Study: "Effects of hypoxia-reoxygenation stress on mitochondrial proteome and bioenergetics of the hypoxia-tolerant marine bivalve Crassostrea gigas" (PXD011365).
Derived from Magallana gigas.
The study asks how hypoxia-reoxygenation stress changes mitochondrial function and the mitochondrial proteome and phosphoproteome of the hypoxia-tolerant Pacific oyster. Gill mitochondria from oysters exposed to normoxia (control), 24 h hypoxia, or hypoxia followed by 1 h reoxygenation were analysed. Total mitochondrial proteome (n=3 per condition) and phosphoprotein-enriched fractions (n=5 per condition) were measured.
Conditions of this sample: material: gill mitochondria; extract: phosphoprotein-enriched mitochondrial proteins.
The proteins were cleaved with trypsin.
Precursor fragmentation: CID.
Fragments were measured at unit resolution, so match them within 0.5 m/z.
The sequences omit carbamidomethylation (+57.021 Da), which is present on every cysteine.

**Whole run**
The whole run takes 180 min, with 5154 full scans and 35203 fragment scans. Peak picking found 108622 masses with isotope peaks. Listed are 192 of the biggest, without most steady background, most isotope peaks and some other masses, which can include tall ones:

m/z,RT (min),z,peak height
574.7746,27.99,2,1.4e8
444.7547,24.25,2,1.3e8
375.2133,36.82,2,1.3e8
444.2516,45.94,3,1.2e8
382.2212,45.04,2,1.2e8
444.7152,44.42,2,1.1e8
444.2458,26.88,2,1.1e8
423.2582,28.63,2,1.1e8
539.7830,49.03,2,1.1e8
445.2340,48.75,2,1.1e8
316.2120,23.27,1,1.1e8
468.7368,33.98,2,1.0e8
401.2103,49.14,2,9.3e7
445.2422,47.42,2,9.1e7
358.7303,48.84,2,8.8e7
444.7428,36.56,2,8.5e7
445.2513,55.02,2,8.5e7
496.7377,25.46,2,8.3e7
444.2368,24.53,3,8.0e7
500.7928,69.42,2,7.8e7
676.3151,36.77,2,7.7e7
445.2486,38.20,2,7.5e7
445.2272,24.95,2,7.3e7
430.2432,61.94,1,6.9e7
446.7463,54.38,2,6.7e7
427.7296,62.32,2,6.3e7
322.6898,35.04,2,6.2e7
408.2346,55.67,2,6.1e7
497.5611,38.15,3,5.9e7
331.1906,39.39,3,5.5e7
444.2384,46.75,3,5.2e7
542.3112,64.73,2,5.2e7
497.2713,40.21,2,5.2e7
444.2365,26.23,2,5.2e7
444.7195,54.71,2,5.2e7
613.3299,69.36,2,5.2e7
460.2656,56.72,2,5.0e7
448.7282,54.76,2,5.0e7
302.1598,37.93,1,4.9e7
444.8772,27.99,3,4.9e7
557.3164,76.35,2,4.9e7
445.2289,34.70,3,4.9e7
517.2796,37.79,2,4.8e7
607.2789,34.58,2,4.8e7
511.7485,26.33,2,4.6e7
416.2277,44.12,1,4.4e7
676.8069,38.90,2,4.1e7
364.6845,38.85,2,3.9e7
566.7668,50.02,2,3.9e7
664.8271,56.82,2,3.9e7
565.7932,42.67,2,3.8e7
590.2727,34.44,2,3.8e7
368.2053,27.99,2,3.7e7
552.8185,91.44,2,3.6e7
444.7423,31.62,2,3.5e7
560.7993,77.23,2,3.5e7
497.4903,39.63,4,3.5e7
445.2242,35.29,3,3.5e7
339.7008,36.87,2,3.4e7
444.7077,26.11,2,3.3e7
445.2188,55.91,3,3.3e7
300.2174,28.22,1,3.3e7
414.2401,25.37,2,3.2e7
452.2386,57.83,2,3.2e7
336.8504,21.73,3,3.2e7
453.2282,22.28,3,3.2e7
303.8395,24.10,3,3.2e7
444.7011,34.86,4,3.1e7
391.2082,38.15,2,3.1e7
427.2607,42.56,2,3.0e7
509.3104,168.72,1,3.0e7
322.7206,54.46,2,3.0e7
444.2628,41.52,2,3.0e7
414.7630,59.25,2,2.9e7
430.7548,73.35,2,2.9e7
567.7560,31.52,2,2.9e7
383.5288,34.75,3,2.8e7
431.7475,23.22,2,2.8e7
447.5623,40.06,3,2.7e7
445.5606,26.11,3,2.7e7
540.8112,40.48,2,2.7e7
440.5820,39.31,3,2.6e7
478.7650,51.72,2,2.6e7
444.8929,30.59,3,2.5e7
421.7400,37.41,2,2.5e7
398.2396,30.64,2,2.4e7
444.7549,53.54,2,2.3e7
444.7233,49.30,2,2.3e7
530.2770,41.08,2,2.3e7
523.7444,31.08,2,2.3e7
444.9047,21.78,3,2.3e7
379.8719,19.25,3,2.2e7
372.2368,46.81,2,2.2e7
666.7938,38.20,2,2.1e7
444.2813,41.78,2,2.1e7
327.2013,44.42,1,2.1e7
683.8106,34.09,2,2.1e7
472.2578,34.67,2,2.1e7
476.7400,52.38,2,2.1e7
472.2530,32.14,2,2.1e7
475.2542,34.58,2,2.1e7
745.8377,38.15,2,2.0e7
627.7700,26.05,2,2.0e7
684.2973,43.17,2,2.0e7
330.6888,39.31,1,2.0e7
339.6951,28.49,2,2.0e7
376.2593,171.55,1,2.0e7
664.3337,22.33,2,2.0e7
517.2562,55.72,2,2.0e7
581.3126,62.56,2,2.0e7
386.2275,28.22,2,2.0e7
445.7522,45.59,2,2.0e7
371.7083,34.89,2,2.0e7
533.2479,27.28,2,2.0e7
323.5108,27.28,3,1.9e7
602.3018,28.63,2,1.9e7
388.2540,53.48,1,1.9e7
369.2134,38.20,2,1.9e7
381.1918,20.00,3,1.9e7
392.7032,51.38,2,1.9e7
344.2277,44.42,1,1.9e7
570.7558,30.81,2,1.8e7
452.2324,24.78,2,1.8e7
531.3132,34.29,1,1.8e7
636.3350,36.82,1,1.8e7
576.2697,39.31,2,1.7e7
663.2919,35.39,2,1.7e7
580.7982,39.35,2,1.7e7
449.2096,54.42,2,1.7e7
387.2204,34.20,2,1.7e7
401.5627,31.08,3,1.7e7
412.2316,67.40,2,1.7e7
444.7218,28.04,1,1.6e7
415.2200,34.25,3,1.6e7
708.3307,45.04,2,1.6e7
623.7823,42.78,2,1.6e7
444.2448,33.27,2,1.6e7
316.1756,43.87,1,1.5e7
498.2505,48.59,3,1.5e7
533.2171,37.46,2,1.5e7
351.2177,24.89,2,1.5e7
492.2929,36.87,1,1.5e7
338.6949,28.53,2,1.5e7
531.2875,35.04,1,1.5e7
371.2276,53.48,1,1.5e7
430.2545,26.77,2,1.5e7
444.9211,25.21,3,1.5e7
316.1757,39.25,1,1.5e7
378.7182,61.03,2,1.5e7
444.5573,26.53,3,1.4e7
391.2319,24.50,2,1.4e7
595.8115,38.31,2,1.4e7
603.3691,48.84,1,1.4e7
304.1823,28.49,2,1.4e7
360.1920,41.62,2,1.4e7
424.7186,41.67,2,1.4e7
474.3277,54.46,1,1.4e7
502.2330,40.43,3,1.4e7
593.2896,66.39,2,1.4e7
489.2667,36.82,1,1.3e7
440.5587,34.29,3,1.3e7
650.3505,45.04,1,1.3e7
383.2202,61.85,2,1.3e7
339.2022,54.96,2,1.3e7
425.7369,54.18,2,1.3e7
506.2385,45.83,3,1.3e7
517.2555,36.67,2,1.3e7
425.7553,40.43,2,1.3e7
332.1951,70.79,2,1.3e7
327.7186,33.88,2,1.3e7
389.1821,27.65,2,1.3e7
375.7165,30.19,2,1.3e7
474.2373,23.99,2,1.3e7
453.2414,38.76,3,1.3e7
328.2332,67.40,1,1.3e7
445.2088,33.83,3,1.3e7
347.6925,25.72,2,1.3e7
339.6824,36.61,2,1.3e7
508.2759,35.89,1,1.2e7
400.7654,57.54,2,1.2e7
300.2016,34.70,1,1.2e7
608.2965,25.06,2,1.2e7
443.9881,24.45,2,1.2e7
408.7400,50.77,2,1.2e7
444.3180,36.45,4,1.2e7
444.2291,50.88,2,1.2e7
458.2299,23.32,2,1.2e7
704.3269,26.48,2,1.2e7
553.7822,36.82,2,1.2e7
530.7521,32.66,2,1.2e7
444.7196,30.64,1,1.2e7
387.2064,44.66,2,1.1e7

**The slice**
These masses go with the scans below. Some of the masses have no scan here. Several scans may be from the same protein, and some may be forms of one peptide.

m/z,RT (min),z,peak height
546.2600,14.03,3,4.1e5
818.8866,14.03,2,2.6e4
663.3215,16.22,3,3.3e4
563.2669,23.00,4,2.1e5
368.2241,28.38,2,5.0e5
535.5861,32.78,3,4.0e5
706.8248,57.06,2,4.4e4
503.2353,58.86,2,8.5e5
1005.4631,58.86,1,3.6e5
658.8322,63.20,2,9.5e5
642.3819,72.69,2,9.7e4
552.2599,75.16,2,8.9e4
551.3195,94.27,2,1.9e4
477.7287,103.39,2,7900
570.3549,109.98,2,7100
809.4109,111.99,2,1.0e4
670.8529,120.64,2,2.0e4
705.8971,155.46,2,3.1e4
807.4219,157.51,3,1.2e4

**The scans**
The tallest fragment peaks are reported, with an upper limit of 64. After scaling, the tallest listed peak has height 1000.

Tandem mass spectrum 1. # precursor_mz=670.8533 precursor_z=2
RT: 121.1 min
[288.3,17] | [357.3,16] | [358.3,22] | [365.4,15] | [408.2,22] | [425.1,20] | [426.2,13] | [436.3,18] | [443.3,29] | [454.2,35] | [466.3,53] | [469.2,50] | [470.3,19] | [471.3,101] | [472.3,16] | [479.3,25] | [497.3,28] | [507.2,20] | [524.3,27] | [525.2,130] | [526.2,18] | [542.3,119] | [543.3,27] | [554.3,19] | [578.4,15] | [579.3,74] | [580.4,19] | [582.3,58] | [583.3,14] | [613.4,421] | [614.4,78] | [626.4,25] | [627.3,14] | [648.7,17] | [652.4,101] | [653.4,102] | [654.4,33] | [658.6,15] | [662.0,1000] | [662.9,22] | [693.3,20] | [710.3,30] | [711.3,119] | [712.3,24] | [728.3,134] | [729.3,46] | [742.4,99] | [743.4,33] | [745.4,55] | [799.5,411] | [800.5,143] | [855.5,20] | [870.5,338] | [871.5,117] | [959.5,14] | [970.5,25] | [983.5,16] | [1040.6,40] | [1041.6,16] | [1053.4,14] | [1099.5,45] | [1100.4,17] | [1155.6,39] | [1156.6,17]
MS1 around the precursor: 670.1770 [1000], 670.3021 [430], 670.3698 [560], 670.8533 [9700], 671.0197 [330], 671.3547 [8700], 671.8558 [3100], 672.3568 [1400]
Candidate: NADGLAWPDIIR (confidence 0.99)
From: Receptor ligand binding region domain-containing protein (A0A8W8KEE2, Magallana gigas)
Matched peaks:
613.4 y5
799.5 y6
870.5 y7
1040.6 y9
1155.6 y10
358.3 b4
471.3 b5
542.3 b6
728.3 b7
454.2 b5-NH3
524.3 b6-H2O
525.2 b6-NH3
710.3 b7-H2O
711.3 b7-NH3
443.3 a5
662.0 parent-H2O 2+
472.3 b5 13C
526.2 b6-NH3 13C
543.3 b6 13C
614.4 y5 13C
712.3 b7-NH3 13C
729.3 b7 13C
800.5 y6 13C
871.5 y7 13C
1041.6 y9 13C
1156.6 y10 13C

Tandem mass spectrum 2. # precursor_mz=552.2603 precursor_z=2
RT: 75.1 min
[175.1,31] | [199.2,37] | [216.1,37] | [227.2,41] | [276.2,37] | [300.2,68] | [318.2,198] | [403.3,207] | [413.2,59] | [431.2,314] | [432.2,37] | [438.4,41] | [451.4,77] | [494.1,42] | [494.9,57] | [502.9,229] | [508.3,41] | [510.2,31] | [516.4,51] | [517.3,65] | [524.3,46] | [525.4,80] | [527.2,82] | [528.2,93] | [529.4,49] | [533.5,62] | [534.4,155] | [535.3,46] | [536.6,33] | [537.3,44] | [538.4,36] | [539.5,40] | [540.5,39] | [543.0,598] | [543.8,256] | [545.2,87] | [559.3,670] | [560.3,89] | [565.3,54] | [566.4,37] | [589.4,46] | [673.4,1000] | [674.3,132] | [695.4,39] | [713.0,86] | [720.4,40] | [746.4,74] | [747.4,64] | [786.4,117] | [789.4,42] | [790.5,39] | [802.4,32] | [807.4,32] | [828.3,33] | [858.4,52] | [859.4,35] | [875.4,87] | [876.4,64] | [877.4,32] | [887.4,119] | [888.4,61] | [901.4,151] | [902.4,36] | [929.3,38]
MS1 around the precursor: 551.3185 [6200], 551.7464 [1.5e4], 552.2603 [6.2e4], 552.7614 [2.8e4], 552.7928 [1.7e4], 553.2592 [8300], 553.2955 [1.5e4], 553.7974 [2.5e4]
Candidate: DSDINPWTR (confidence 0.99)
From: Receptor ligand binding region domain-containing protein (A0A8W8KEE2, Magallana gigas)
Matched peaks:
276.2 y2
559.3 y4
673.4 y5
786.4 y6
901.4 y7
318.2 b3
431.2 b4
545.2 b5
828.3 b7
929.3 b8
300.2 b3-H2O
413.2 b4-H2O
527.2 b5-H2O
528.2 b5-NH3
543.0 parent-H2O 2+
432.2 b4 13C
560.3 y4 13C
674.3 y5 13C
902.4 y7 13C

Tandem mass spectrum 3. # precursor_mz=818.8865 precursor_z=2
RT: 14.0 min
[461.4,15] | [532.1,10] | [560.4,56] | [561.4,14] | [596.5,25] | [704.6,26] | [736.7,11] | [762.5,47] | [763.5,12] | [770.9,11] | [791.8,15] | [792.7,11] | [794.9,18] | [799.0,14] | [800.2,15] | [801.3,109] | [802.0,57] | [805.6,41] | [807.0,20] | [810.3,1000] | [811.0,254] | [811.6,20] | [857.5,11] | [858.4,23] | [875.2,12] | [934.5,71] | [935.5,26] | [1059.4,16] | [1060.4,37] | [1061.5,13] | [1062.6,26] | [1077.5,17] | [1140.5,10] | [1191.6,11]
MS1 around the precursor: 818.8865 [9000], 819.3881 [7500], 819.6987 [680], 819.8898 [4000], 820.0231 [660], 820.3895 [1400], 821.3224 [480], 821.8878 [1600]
Candidate: QTSEEKGDSDVSQVK (confidence 0.99)
From: Uncharacterized protein (CGI_10018996, K1RWS4, Magallana gigas)
Matched peaks:
461.4 y4
560.4 y5
762.5 y7
1062.6 y10
596.5 y11 2+
704.6 y13 2+
1077.5 b10
858.4 b8-NH3
1060.4 b10-NH3
810.3 parent-H2O 2+
561.4 y5 13C
763.5 y7 13C
1061.5 b10-NH3 13C

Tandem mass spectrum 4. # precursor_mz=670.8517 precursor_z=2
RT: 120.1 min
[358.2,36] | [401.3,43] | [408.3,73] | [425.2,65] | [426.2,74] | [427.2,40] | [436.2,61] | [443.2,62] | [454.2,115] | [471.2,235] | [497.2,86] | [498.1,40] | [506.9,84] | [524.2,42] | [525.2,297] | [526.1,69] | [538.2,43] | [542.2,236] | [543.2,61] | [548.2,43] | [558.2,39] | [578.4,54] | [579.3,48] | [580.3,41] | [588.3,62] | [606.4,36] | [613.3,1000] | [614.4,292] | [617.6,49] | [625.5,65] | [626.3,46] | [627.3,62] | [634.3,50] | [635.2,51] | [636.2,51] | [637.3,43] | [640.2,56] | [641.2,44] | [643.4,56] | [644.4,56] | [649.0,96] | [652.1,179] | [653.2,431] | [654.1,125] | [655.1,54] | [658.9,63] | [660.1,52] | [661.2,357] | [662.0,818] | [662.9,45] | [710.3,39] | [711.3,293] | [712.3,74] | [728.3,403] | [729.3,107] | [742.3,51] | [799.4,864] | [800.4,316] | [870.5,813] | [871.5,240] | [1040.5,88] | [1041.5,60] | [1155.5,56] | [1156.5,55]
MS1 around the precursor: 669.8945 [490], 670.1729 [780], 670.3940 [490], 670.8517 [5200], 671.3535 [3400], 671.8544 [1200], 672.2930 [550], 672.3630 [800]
Same precursor as scan 1. Recurring here: scan 1's b4, b5, b6, b7, y5, y6, y7 and y9.
Candidate: NADGLAWPDIIR (confidence 0.99)
From: Receptor ligand binding region domain-containing protein (A0A8W8KEE2, Magallana gigas)
Matched peaks:
401.3 y3
613.3 y5
799.4 y6
870.5 y7
1040.5 y9
358.2 b4
471.2 b5
542.2 b6
728.3 b7
454.2 b5-NH3
524.2 b6-H2O
525.2 b6-NH3
710.3 b7-H2O
711.3 b7-NH3
443.2 a5
662.0 parent-H2O 2+
526.1 b6-NH3 13C
543.2 b6 13C
614.4 y5 13C
712.3 b7-NH3 13C
729.3 b7 13C
800.4 y6 13C
871.5 y7 13C
1041.5 y9 13C

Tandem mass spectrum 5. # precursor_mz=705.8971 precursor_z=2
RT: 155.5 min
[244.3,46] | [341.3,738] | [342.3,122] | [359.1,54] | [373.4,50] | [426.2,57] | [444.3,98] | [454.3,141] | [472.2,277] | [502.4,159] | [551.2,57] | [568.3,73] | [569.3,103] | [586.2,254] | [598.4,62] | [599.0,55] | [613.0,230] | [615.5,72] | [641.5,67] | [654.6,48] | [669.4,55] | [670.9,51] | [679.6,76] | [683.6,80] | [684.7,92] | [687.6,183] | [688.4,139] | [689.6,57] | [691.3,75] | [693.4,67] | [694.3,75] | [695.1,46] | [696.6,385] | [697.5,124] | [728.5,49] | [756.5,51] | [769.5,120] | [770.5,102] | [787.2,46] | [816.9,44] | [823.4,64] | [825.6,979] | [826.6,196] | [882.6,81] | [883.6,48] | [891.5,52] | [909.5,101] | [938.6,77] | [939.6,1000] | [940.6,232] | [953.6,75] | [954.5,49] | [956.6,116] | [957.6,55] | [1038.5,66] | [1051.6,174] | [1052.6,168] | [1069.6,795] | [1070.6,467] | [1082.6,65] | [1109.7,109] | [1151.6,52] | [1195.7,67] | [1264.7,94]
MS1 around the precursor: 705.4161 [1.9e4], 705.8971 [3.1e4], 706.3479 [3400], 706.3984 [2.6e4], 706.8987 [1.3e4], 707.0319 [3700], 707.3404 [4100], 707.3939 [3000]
Candidate: DADGLNPLLELLK (confidence 0.99)
From: Armadillo repeat-containing protein 3 (CGI_10015552, K1PNC6, Magallana gigas)
Matched peaks:
373.4 y3
502.4 y4
615.5 y5
728.5 y6
825.6 y7
939.6 y8
1109.7 y10
613.0 y11 2+
359.1 b4
472.2 b5
586.2 b6
909.5 b9
1038.5 b10
1151.6 b11
1264.7 b12
598.4 y5-NH3
454.3 b5-H2O
568.3 b6-H2O
569.3 b6-NH3
891.5 b9-H2O
444.3 a5
696.6 parent-H2O 2+
826.6 y7 13C
940.6 y8 13C

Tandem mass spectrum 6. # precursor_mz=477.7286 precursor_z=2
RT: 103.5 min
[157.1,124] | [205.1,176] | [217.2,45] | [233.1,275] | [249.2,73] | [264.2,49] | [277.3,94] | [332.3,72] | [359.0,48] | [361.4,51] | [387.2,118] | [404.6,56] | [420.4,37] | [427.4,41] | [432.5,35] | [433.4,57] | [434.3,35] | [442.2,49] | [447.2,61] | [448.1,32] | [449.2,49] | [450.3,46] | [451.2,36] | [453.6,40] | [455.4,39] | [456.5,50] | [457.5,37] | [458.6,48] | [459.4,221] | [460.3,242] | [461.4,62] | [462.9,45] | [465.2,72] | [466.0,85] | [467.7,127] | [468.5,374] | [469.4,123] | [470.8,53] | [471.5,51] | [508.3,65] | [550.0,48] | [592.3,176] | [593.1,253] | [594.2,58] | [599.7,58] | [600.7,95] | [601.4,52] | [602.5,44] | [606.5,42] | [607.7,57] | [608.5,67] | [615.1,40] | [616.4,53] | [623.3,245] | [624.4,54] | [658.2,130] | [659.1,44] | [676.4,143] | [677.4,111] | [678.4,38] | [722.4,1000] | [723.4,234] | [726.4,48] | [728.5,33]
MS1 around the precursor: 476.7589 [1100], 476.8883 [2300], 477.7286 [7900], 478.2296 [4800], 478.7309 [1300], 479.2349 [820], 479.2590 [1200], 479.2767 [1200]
Candidate: TMVDFWR (confidence 0.99)
From: Uncharacterized protein (A0A8W8JAX6, Magallana gigas)
Matched peaks:
361.4 y2
508.3 y3
623.3 y4
722.4 y5
233.1 b2
332.3 b3
447.2 b4
157.1 y1-H2O
205.1 a2
468.5 parent-H2O 2+
624.4 y4 13C
723.4 y5 13C

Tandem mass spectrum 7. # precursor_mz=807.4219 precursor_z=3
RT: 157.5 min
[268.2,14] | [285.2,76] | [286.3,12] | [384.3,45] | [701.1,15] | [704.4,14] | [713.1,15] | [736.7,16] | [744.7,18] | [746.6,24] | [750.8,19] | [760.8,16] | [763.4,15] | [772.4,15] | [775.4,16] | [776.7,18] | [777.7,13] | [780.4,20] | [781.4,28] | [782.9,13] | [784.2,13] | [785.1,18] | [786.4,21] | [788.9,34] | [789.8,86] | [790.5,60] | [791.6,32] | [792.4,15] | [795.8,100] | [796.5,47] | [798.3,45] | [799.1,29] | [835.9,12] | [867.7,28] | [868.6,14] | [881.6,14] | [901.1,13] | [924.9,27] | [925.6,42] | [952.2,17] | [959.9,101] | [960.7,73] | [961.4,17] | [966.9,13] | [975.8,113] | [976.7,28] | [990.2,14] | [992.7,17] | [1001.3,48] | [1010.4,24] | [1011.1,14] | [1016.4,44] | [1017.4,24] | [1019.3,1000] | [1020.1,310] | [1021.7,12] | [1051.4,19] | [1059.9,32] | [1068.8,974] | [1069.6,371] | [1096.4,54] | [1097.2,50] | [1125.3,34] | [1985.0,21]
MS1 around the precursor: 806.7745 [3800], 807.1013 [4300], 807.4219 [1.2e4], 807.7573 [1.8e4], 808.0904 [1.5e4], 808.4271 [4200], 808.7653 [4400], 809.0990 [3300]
Candidate: NGLVSTDEITTTVESLIYHSIK (confidence 0.90)
From: Receptor ligand binding region domain-containing protein (A0A8W8KEE2, Magallana gigas)
Matched peaks:
746.6 y13 2+
867.7 y15 2+
924.9 y16 2+
975.8 y17 2+
1019.3 y18 2+
1068.8 y19 2+
1125.3 y20 2+
285.2 b3
384.3 b4
959.9 b18-H2O 2+

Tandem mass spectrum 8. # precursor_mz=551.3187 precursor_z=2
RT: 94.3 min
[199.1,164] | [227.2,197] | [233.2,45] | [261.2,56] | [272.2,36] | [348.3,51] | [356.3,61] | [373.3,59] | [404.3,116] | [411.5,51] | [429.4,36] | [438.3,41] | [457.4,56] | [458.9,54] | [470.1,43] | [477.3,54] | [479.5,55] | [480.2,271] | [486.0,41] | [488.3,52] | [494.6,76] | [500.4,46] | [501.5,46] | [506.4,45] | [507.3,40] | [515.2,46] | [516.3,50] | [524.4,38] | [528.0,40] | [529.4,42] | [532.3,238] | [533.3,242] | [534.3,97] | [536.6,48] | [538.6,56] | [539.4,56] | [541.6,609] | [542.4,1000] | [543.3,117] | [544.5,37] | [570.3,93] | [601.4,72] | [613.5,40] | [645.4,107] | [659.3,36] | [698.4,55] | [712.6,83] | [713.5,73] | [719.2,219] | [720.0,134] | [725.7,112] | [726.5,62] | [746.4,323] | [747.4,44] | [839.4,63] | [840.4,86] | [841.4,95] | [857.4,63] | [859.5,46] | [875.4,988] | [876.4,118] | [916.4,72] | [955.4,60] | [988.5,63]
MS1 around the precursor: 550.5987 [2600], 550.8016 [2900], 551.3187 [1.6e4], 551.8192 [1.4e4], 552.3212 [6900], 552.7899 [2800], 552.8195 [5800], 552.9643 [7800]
Candidate: ILETLQWAK (confidence 0.99)
From: Nondiscriminating glutamyl-tRNA synthetase EARS2, mitochondrial (A0A8W8IT72, Magallana gigas)
Matched peaks:
404.3 y3
532.3 y4
645.4 y5
746.4 y6
875.4 y7
438.3 y7 2+
988.5 y8
227.2 b2
356.3 b3
457.4 b4
570.3 b5
698.4 b6
857.4 y7-H2O
199.1 a2
542.4 parent-H2O 2+
747.4 y6 13C
876.4 y7 13C

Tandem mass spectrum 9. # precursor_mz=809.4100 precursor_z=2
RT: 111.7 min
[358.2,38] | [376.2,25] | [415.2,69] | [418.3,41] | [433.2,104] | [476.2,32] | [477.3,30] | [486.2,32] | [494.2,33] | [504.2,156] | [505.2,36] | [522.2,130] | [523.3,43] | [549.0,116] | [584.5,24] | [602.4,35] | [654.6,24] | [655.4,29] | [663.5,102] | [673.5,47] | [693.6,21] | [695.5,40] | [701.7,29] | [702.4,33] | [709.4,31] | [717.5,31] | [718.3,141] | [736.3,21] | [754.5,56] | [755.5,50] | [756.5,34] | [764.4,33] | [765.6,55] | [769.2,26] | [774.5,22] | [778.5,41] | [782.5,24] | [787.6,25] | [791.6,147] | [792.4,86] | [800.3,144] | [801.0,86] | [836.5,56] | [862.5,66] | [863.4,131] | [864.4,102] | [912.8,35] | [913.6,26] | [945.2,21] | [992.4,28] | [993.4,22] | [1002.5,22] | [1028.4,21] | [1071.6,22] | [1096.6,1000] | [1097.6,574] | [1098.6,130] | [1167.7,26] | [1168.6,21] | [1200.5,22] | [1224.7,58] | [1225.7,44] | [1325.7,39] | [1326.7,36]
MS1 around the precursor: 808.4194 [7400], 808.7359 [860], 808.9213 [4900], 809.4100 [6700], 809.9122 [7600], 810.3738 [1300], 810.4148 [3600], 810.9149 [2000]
Candidate: EYTGAPYYAAISALK (confidence 0.99)
From: ATP-dependent (S)-NAD(P)H-hydrate dehydratase (A0A8W8LG65, Magallana gigas)
Matched peaks:
418.3 y4
602.4 y6
673.5 y7
836.5 y8
1096.6 y10
549.0 y10 2+
1167.7 y11
1224.7 y12
1325.7 y13
663.5 y13 2+
522.2 b5
1200.5 b11
655.4 y7-H2O
376.2 b3-H2O
433.2 b4-H2O
504.2 b5-H2O
764.4 b7-H2O
494.2 a5
800.3 parent-H2O 2+
505.2 b5-H2O 13C
523.3 b5 13C
1097.6 y10 13C
1168.6 y11 13C
1225.7 y12 13C
1326.7 y13 13C

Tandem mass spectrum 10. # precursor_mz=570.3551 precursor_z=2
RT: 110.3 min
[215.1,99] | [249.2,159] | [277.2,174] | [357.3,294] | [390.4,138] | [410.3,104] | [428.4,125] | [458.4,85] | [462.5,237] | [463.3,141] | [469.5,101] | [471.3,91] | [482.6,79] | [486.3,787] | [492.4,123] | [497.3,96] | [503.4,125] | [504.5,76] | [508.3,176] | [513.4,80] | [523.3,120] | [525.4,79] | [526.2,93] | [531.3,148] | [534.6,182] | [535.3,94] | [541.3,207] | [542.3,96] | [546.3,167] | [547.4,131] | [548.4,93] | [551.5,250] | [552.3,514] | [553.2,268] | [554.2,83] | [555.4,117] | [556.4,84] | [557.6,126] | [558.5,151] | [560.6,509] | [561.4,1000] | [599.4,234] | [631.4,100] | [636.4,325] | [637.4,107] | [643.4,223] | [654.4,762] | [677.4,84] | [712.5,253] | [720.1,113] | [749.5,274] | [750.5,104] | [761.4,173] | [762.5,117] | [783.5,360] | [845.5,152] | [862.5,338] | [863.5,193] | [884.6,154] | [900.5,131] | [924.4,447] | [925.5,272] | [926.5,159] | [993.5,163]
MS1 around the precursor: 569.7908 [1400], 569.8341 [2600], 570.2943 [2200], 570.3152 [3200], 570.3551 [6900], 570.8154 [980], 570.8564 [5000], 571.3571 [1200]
Candidate: GVVTALLEPLK (confidence 0.99)
From: Armadillo repeat-containing protein 3 (CGI_10015552, K1PNC6, Magallana gigas)
Matched peaks:
486.3 y4
599.4 y5
712.5 y6
884.6 y8
492.4 y9 2+
428.4 b5
541.3 b6
654.4 b7
410.3 b5-H2O
523.3 b6-H2O
636.4 b7-H2O
862.5 b9-H2O
513.4 a6
357.3 y3 or b4
783.5 y7 or b8
561.4 parent-H2O 2+
542.3 b6 13C
637.4 b7-H2O 13C
863.5 b9-H2O 13C

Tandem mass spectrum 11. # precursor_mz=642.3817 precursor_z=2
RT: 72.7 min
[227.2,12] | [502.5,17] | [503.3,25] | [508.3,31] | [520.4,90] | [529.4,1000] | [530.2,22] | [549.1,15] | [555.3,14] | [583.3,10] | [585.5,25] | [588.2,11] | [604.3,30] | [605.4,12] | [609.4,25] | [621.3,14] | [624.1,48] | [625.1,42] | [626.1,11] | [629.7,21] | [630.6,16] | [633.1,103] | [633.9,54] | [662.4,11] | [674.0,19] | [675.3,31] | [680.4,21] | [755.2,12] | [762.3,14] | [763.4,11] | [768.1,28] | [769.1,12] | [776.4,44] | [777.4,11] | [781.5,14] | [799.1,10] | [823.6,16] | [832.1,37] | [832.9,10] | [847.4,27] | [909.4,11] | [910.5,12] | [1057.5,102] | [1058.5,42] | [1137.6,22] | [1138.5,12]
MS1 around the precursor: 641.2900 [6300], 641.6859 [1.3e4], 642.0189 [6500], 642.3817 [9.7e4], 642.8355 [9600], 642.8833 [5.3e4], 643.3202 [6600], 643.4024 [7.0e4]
Candidate: ILPLATATEQVK (confidence 0.99)
From: Armadillo repeat-containing protein 3 (CGI_10015552, K1PNC6, Magallana gigas)
Matched peaks:
503.3 y4
604.3 y5
675.3 y6
776.4 y7
847.4 y8
1057.5 y10
529.4 y10 2+
508.3 b5
609.4 b6
680.4 b7
910.5 b9
1137.6 b11
520.4 y10-H2O 2+
633.1 parent-H2O 2+
605.4 y5 13C
777.4 y7 13C
1058.5 y10 13C
1138.5 b11 13C

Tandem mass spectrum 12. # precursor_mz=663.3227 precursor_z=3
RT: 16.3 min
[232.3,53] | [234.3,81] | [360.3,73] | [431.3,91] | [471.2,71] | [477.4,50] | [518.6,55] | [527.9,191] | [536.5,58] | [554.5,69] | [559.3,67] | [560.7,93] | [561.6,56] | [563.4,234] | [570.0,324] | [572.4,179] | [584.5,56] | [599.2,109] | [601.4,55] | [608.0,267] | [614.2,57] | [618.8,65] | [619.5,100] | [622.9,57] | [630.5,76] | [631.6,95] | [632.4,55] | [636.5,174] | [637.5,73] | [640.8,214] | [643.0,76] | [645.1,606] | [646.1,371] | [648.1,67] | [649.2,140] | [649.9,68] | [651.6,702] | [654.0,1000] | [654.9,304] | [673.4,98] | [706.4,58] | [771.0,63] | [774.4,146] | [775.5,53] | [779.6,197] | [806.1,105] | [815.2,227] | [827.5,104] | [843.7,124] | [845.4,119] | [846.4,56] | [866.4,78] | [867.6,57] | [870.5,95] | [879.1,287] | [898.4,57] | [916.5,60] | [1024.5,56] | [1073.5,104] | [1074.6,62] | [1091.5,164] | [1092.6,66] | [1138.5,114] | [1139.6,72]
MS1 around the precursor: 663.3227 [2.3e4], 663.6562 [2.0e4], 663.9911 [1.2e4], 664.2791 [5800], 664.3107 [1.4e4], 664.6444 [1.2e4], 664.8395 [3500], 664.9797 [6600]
Candidate: RNEAPSQSTTAATNQAGAGR (confidence 0.99)
From: Nicotinamide riboside kinase 1 (CGI_10020847, K1QMW5, Magallana gigas)
Matched peaks:
232.3 y2
360.3 y4
431.3 y5
559.3 y6
673.4 y7
774.4 y8
845.4 y9
471.2 b4
572.4 b11 2+
608.0 b12 2+
779.6 b15 2+
815.2 b16 2+
843.7 b17 2+
879.1 b18 2+
827.5 y9-H2O
527.9 b10-H2O 2+
563.4 b11-H2O 2+
649.2 b13-H2O 2+
806.1 b16-H2O 2+
775.5 y8 13C
846.4 y9 13C

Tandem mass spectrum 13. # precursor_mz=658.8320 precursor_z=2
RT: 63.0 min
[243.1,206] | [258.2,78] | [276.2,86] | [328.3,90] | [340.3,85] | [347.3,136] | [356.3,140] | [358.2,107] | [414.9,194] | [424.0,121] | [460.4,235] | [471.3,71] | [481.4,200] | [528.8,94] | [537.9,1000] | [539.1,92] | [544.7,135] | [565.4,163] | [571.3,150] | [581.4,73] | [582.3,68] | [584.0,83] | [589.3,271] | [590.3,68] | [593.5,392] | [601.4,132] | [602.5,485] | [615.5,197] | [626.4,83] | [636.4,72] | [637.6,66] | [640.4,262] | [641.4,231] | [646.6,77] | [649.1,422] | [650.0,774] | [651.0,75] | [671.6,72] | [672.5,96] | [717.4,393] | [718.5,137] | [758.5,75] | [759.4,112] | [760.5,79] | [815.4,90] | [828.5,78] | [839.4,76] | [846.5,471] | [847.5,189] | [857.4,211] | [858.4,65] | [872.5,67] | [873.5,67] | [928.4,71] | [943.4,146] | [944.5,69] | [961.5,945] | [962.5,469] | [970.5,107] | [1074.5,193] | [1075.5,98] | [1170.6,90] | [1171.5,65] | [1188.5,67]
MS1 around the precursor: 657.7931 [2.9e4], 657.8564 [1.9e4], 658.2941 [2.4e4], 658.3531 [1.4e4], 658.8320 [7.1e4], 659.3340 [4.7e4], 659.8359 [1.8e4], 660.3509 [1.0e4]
Candidate: (+42.01)-AEIDEKELAEK (confidence 0.99)
From: 40S ribosomal protein S15 (CGI_10021692, K1Q2Y1, Magallana gigas)
Matched peaks:
276.2 y2
347.3 y3
460.4 y4
589.3 y5
717.4 y6
846.5 y7
424.0 y7 2+
961.5 y8
481.4 y8 2+
1074.5 y9
537.9 y9 2+
602.5 y10 2+
243.1 b2
356.3 b3
471.3 b4
857.4 b7
970.5 b8
1170.6 b10
258.2 y2-H2O
571.3 y5-H2O
828.5 y7-H2O
414.9 y7-H2O 2+
528.8 y9-H2O 2+
593.5 y10-H2O 2+
839.4 b7-H2O
328.3 a3
650.0 parent-H2O 2+
590.3 y5 13C
718.5 y6 13C
847.5 y7 13C
858.4 b7 13C
962.5 y8 13C
1075.5 y9 13C
1171.5 b10 13C

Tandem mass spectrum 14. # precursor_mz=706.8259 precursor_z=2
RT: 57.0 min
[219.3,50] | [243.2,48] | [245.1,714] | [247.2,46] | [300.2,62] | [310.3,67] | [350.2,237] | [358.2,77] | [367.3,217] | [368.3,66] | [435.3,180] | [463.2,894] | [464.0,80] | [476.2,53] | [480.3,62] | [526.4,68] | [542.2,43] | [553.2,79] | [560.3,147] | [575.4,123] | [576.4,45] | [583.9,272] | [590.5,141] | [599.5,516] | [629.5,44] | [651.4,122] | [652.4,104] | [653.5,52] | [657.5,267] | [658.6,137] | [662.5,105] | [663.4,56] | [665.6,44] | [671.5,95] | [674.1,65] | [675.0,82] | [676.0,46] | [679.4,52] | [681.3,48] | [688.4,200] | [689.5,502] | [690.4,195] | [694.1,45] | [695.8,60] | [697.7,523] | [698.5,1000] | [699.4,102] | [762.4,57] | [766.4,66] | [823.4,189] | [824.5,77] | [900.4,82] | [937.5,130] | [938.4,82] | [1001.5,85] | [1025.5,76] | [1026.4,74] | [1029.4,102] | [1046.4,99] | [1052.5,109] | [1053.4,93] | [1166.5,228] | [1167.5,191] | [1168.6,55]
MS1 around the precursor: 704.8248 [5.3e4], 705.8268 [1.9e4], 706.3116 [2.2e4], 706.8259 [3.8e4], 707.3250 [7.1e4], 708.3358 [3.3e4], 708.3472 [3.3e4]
Candidate: VFNDNGDGNIGYK (confidence 0.99)
From: Receptor ligand binding region domain-containing protein (A0A8W8KEE2, Magallana gigas)
Matched peaks:
310.3 y2
367.3 y3
480.3 y4
651.4 y6
766.4 y7
823.4 y8
937.5 y9
1052.5 y10
1166.5 y11
583.9 y11 2+
657.5 y12 2+
247.2 b2
476.2 b4
762.4 b7
1046.4 b10
350.2 y3-NH3
1029.4 b10-NH3
219.3 a2
697.7 parent-H2O 2+
368.3 y3 13C
824.5 y8 13C
938.4 y9 13C
1053.4 y10 13C
1167.5 y11 13C

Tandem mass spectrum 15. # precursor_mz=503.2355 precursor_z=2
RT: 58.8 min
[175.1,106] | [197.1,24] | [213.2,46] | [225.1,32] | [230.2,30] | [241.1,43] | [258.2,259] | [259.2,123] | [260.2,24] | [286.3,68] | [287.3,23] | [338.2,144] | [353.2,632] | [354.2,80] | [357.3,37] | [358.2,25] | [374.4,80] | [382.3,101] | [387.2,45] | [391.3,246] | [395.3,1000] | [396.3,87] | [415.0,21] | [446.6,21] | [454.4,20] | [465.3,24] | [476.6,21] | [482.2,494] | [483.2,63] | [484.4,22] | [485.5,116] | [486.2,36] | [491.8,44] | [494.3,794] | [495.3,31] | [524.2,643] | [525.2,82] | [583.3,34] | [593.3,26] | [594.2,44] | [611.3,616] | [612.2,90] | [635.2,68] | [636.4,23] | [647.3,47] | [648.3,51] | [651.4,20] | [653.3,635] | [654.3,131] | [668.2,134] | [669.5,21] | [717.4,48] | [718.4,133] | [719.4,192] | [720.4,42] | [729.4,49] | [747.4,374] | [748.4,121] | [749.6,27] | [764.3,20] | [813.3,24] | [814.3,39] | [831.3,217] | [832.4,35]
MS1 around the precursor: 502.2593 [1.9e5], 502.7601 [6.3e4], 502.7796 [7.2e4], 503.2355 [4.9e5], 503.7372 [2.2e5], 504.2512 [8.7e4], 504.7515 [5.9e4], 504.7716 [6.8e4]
Candidate: (-17.03)-QLQEEGYR (confidence 0.99)
From: NAD-dependent epimerase/dehydratase domain-containing protein (A0A8W8IFN0, Magallana gigas)
Matched peaks:
175.1 y1
338.2 y2
395.3 y3
524.2 y4
653.3 y5
391.3 y6 2+
225.1 b2
353.2 b3
482.2 b4
611.3 b5
668.2 b6
831.3 b7
635.2 y5-H2O
764.3 y6-NH3
382.3 y6-H2O 2+
593.3 b5-H2O
594.2 b5-NH3
651.4 b6-NH3
813.3 b7-H2O
814.3 b7-NH3
197.1 a2
583.3 a5
494.3 parent-H2O 2+
354.2 b3 13C
396.3 y3 13C
483.2 b4 13C
525.2 y4 13C
612.2 b5 13C
636.4 y5-H2O 13C
654.3 y5 13C
832.4 b7 13C

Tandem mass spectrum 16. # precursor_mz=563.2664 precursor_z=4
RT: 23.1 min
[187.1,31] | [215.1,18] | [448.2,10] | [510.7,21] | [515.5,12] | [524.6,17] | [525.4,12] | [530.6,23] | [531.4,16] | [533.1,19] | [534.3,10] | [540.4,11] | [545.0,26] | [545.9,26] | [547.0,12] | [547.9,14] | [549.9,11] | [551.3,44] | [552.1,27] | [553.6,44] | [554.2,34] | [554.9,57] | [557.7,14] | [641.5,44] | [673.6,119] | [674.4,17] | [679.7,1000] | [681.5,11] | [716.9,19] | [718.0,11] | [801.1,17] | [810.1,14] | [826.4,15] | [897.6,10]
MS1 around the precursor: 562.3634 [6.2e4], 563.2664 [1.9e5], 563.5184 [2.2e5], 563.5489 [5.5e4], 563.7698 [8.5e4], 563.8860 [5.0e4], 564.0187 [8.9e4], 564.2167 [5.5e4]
Candidate: TIN(+0.98)TDRNSQGKEDASVQEEK (confidence 0.40) / TINTDRN(+0.98)SQGKEDASVQEEK (confidence 0.30)
The doubt is over which residue is modified.
From: Uncharacterized protein (CGI_10018996, K1RWS4, Magallana gigas), if the peptide is right
Matched peaks (best match):
679.7 y18 3+
545.9 b5
545.0 b10 2+
187.1 a2
673.6 b12 2+ or y18-H2O 3+
547.0 b5 13C

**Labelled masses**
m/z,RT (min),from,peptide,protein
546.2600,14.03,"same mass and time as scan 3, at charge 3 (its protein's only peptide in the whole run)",QTSEEKGDSDVSQVK,Uncharacterized protein (K1RWS4) (rests on one peptide)
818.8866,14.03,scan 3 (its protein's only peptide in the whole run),QTSEEKGDSDVSQVK,Uncharacterized protein (K1RWS4) (rests on one peptide)
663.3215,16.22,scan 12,RNEAPSQSTTAATNQAGAGR,Nicotinamide riboside kinase 1 (K1QMW5)
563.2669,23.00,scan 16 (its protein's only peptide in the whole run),TIN(+0.98)TDRNSQGKEDASVQEEK (only a guess),"Uncharacterized protein (K1RWS4), if the peptide is right (rests on one peptide)"
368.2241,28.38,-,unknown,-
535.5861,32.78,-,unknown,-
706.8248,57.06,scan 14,VFNDNGDGNIGYK,Receptor ligand binding region domain-containing protein (A0A8W8KEE2)
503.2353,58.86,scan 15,(-17.03)-QLQEEGYR,NAD-dependent epimerase/dehydratase domain-containing protein (A0A8W8IFN0)
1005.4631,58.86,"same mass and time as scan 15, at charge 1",(-17.03)-QLQEEGYR,NAD-dependent epimerase/dehydratase domain-containing protein (A0A8W8IFN0)
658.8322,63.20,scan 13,(+42.01)-AEIDEKELAEK,40S ribosomal protein S15 (K1Q2Y1)
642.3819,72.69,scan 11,ILPLATATEQVK,Armadillo repeat-containing protein 3 (K1PNC6)
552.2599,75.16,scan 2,DSDINPWTR,Receptor ligand binding region domain-containing protein (A0A8W8KEE2)
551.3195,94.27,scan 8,ILETLQWAK,"Nondiscriminating glutamyl-tRNA synthetase EARS2, mitochondrial (A0A8W8IT72)"
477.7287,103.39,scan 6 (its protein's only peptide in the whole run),TMVDFWR,Uncharacterized protein (A0A8W8JAX6) (rests on one peptide)
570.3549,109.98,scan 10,GVVTALLEPLK,Armadillo repeat-containing protein 3 (K1PNC6)
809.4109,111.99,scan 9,EYTGAPYYAAISALK,ATP-dependent (S)-NAD(P)H-hydrate dehydratase (A0A8W8LG65)
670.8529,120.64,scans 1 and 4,NADGLAWPDIIR,Receptor ligand binding region domain-containing protein (A0A8W8KEE2)
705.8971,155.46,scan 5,DADGLNPLLELLK,Armadillo repeat-containing protein 3 (K1PNC6)
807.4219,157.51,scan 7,NGLVSTDEITTTVESLIYHSIK,Receptor ligand binding region domain-containing protein (A0A8W8KEE2)

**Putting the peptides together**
- Scans 1, 2, 4, 7 and 14: 4 peptides of Receptor ligand binding region domain-containing protein (A0A8W8KEE2, Magallana gigas). These scans cover residues 227-248, 502-513, 842-850 and 951-963 of its 1132 residues.
- Scans 5, 10 and 11: 3 peptides of Armadillo repeat-containing protein 3 (CGI_10015552, K1PNC6, Magallana gigas). These scans cover residues 190-202, 490-500 and 762-773 of its 899 residues.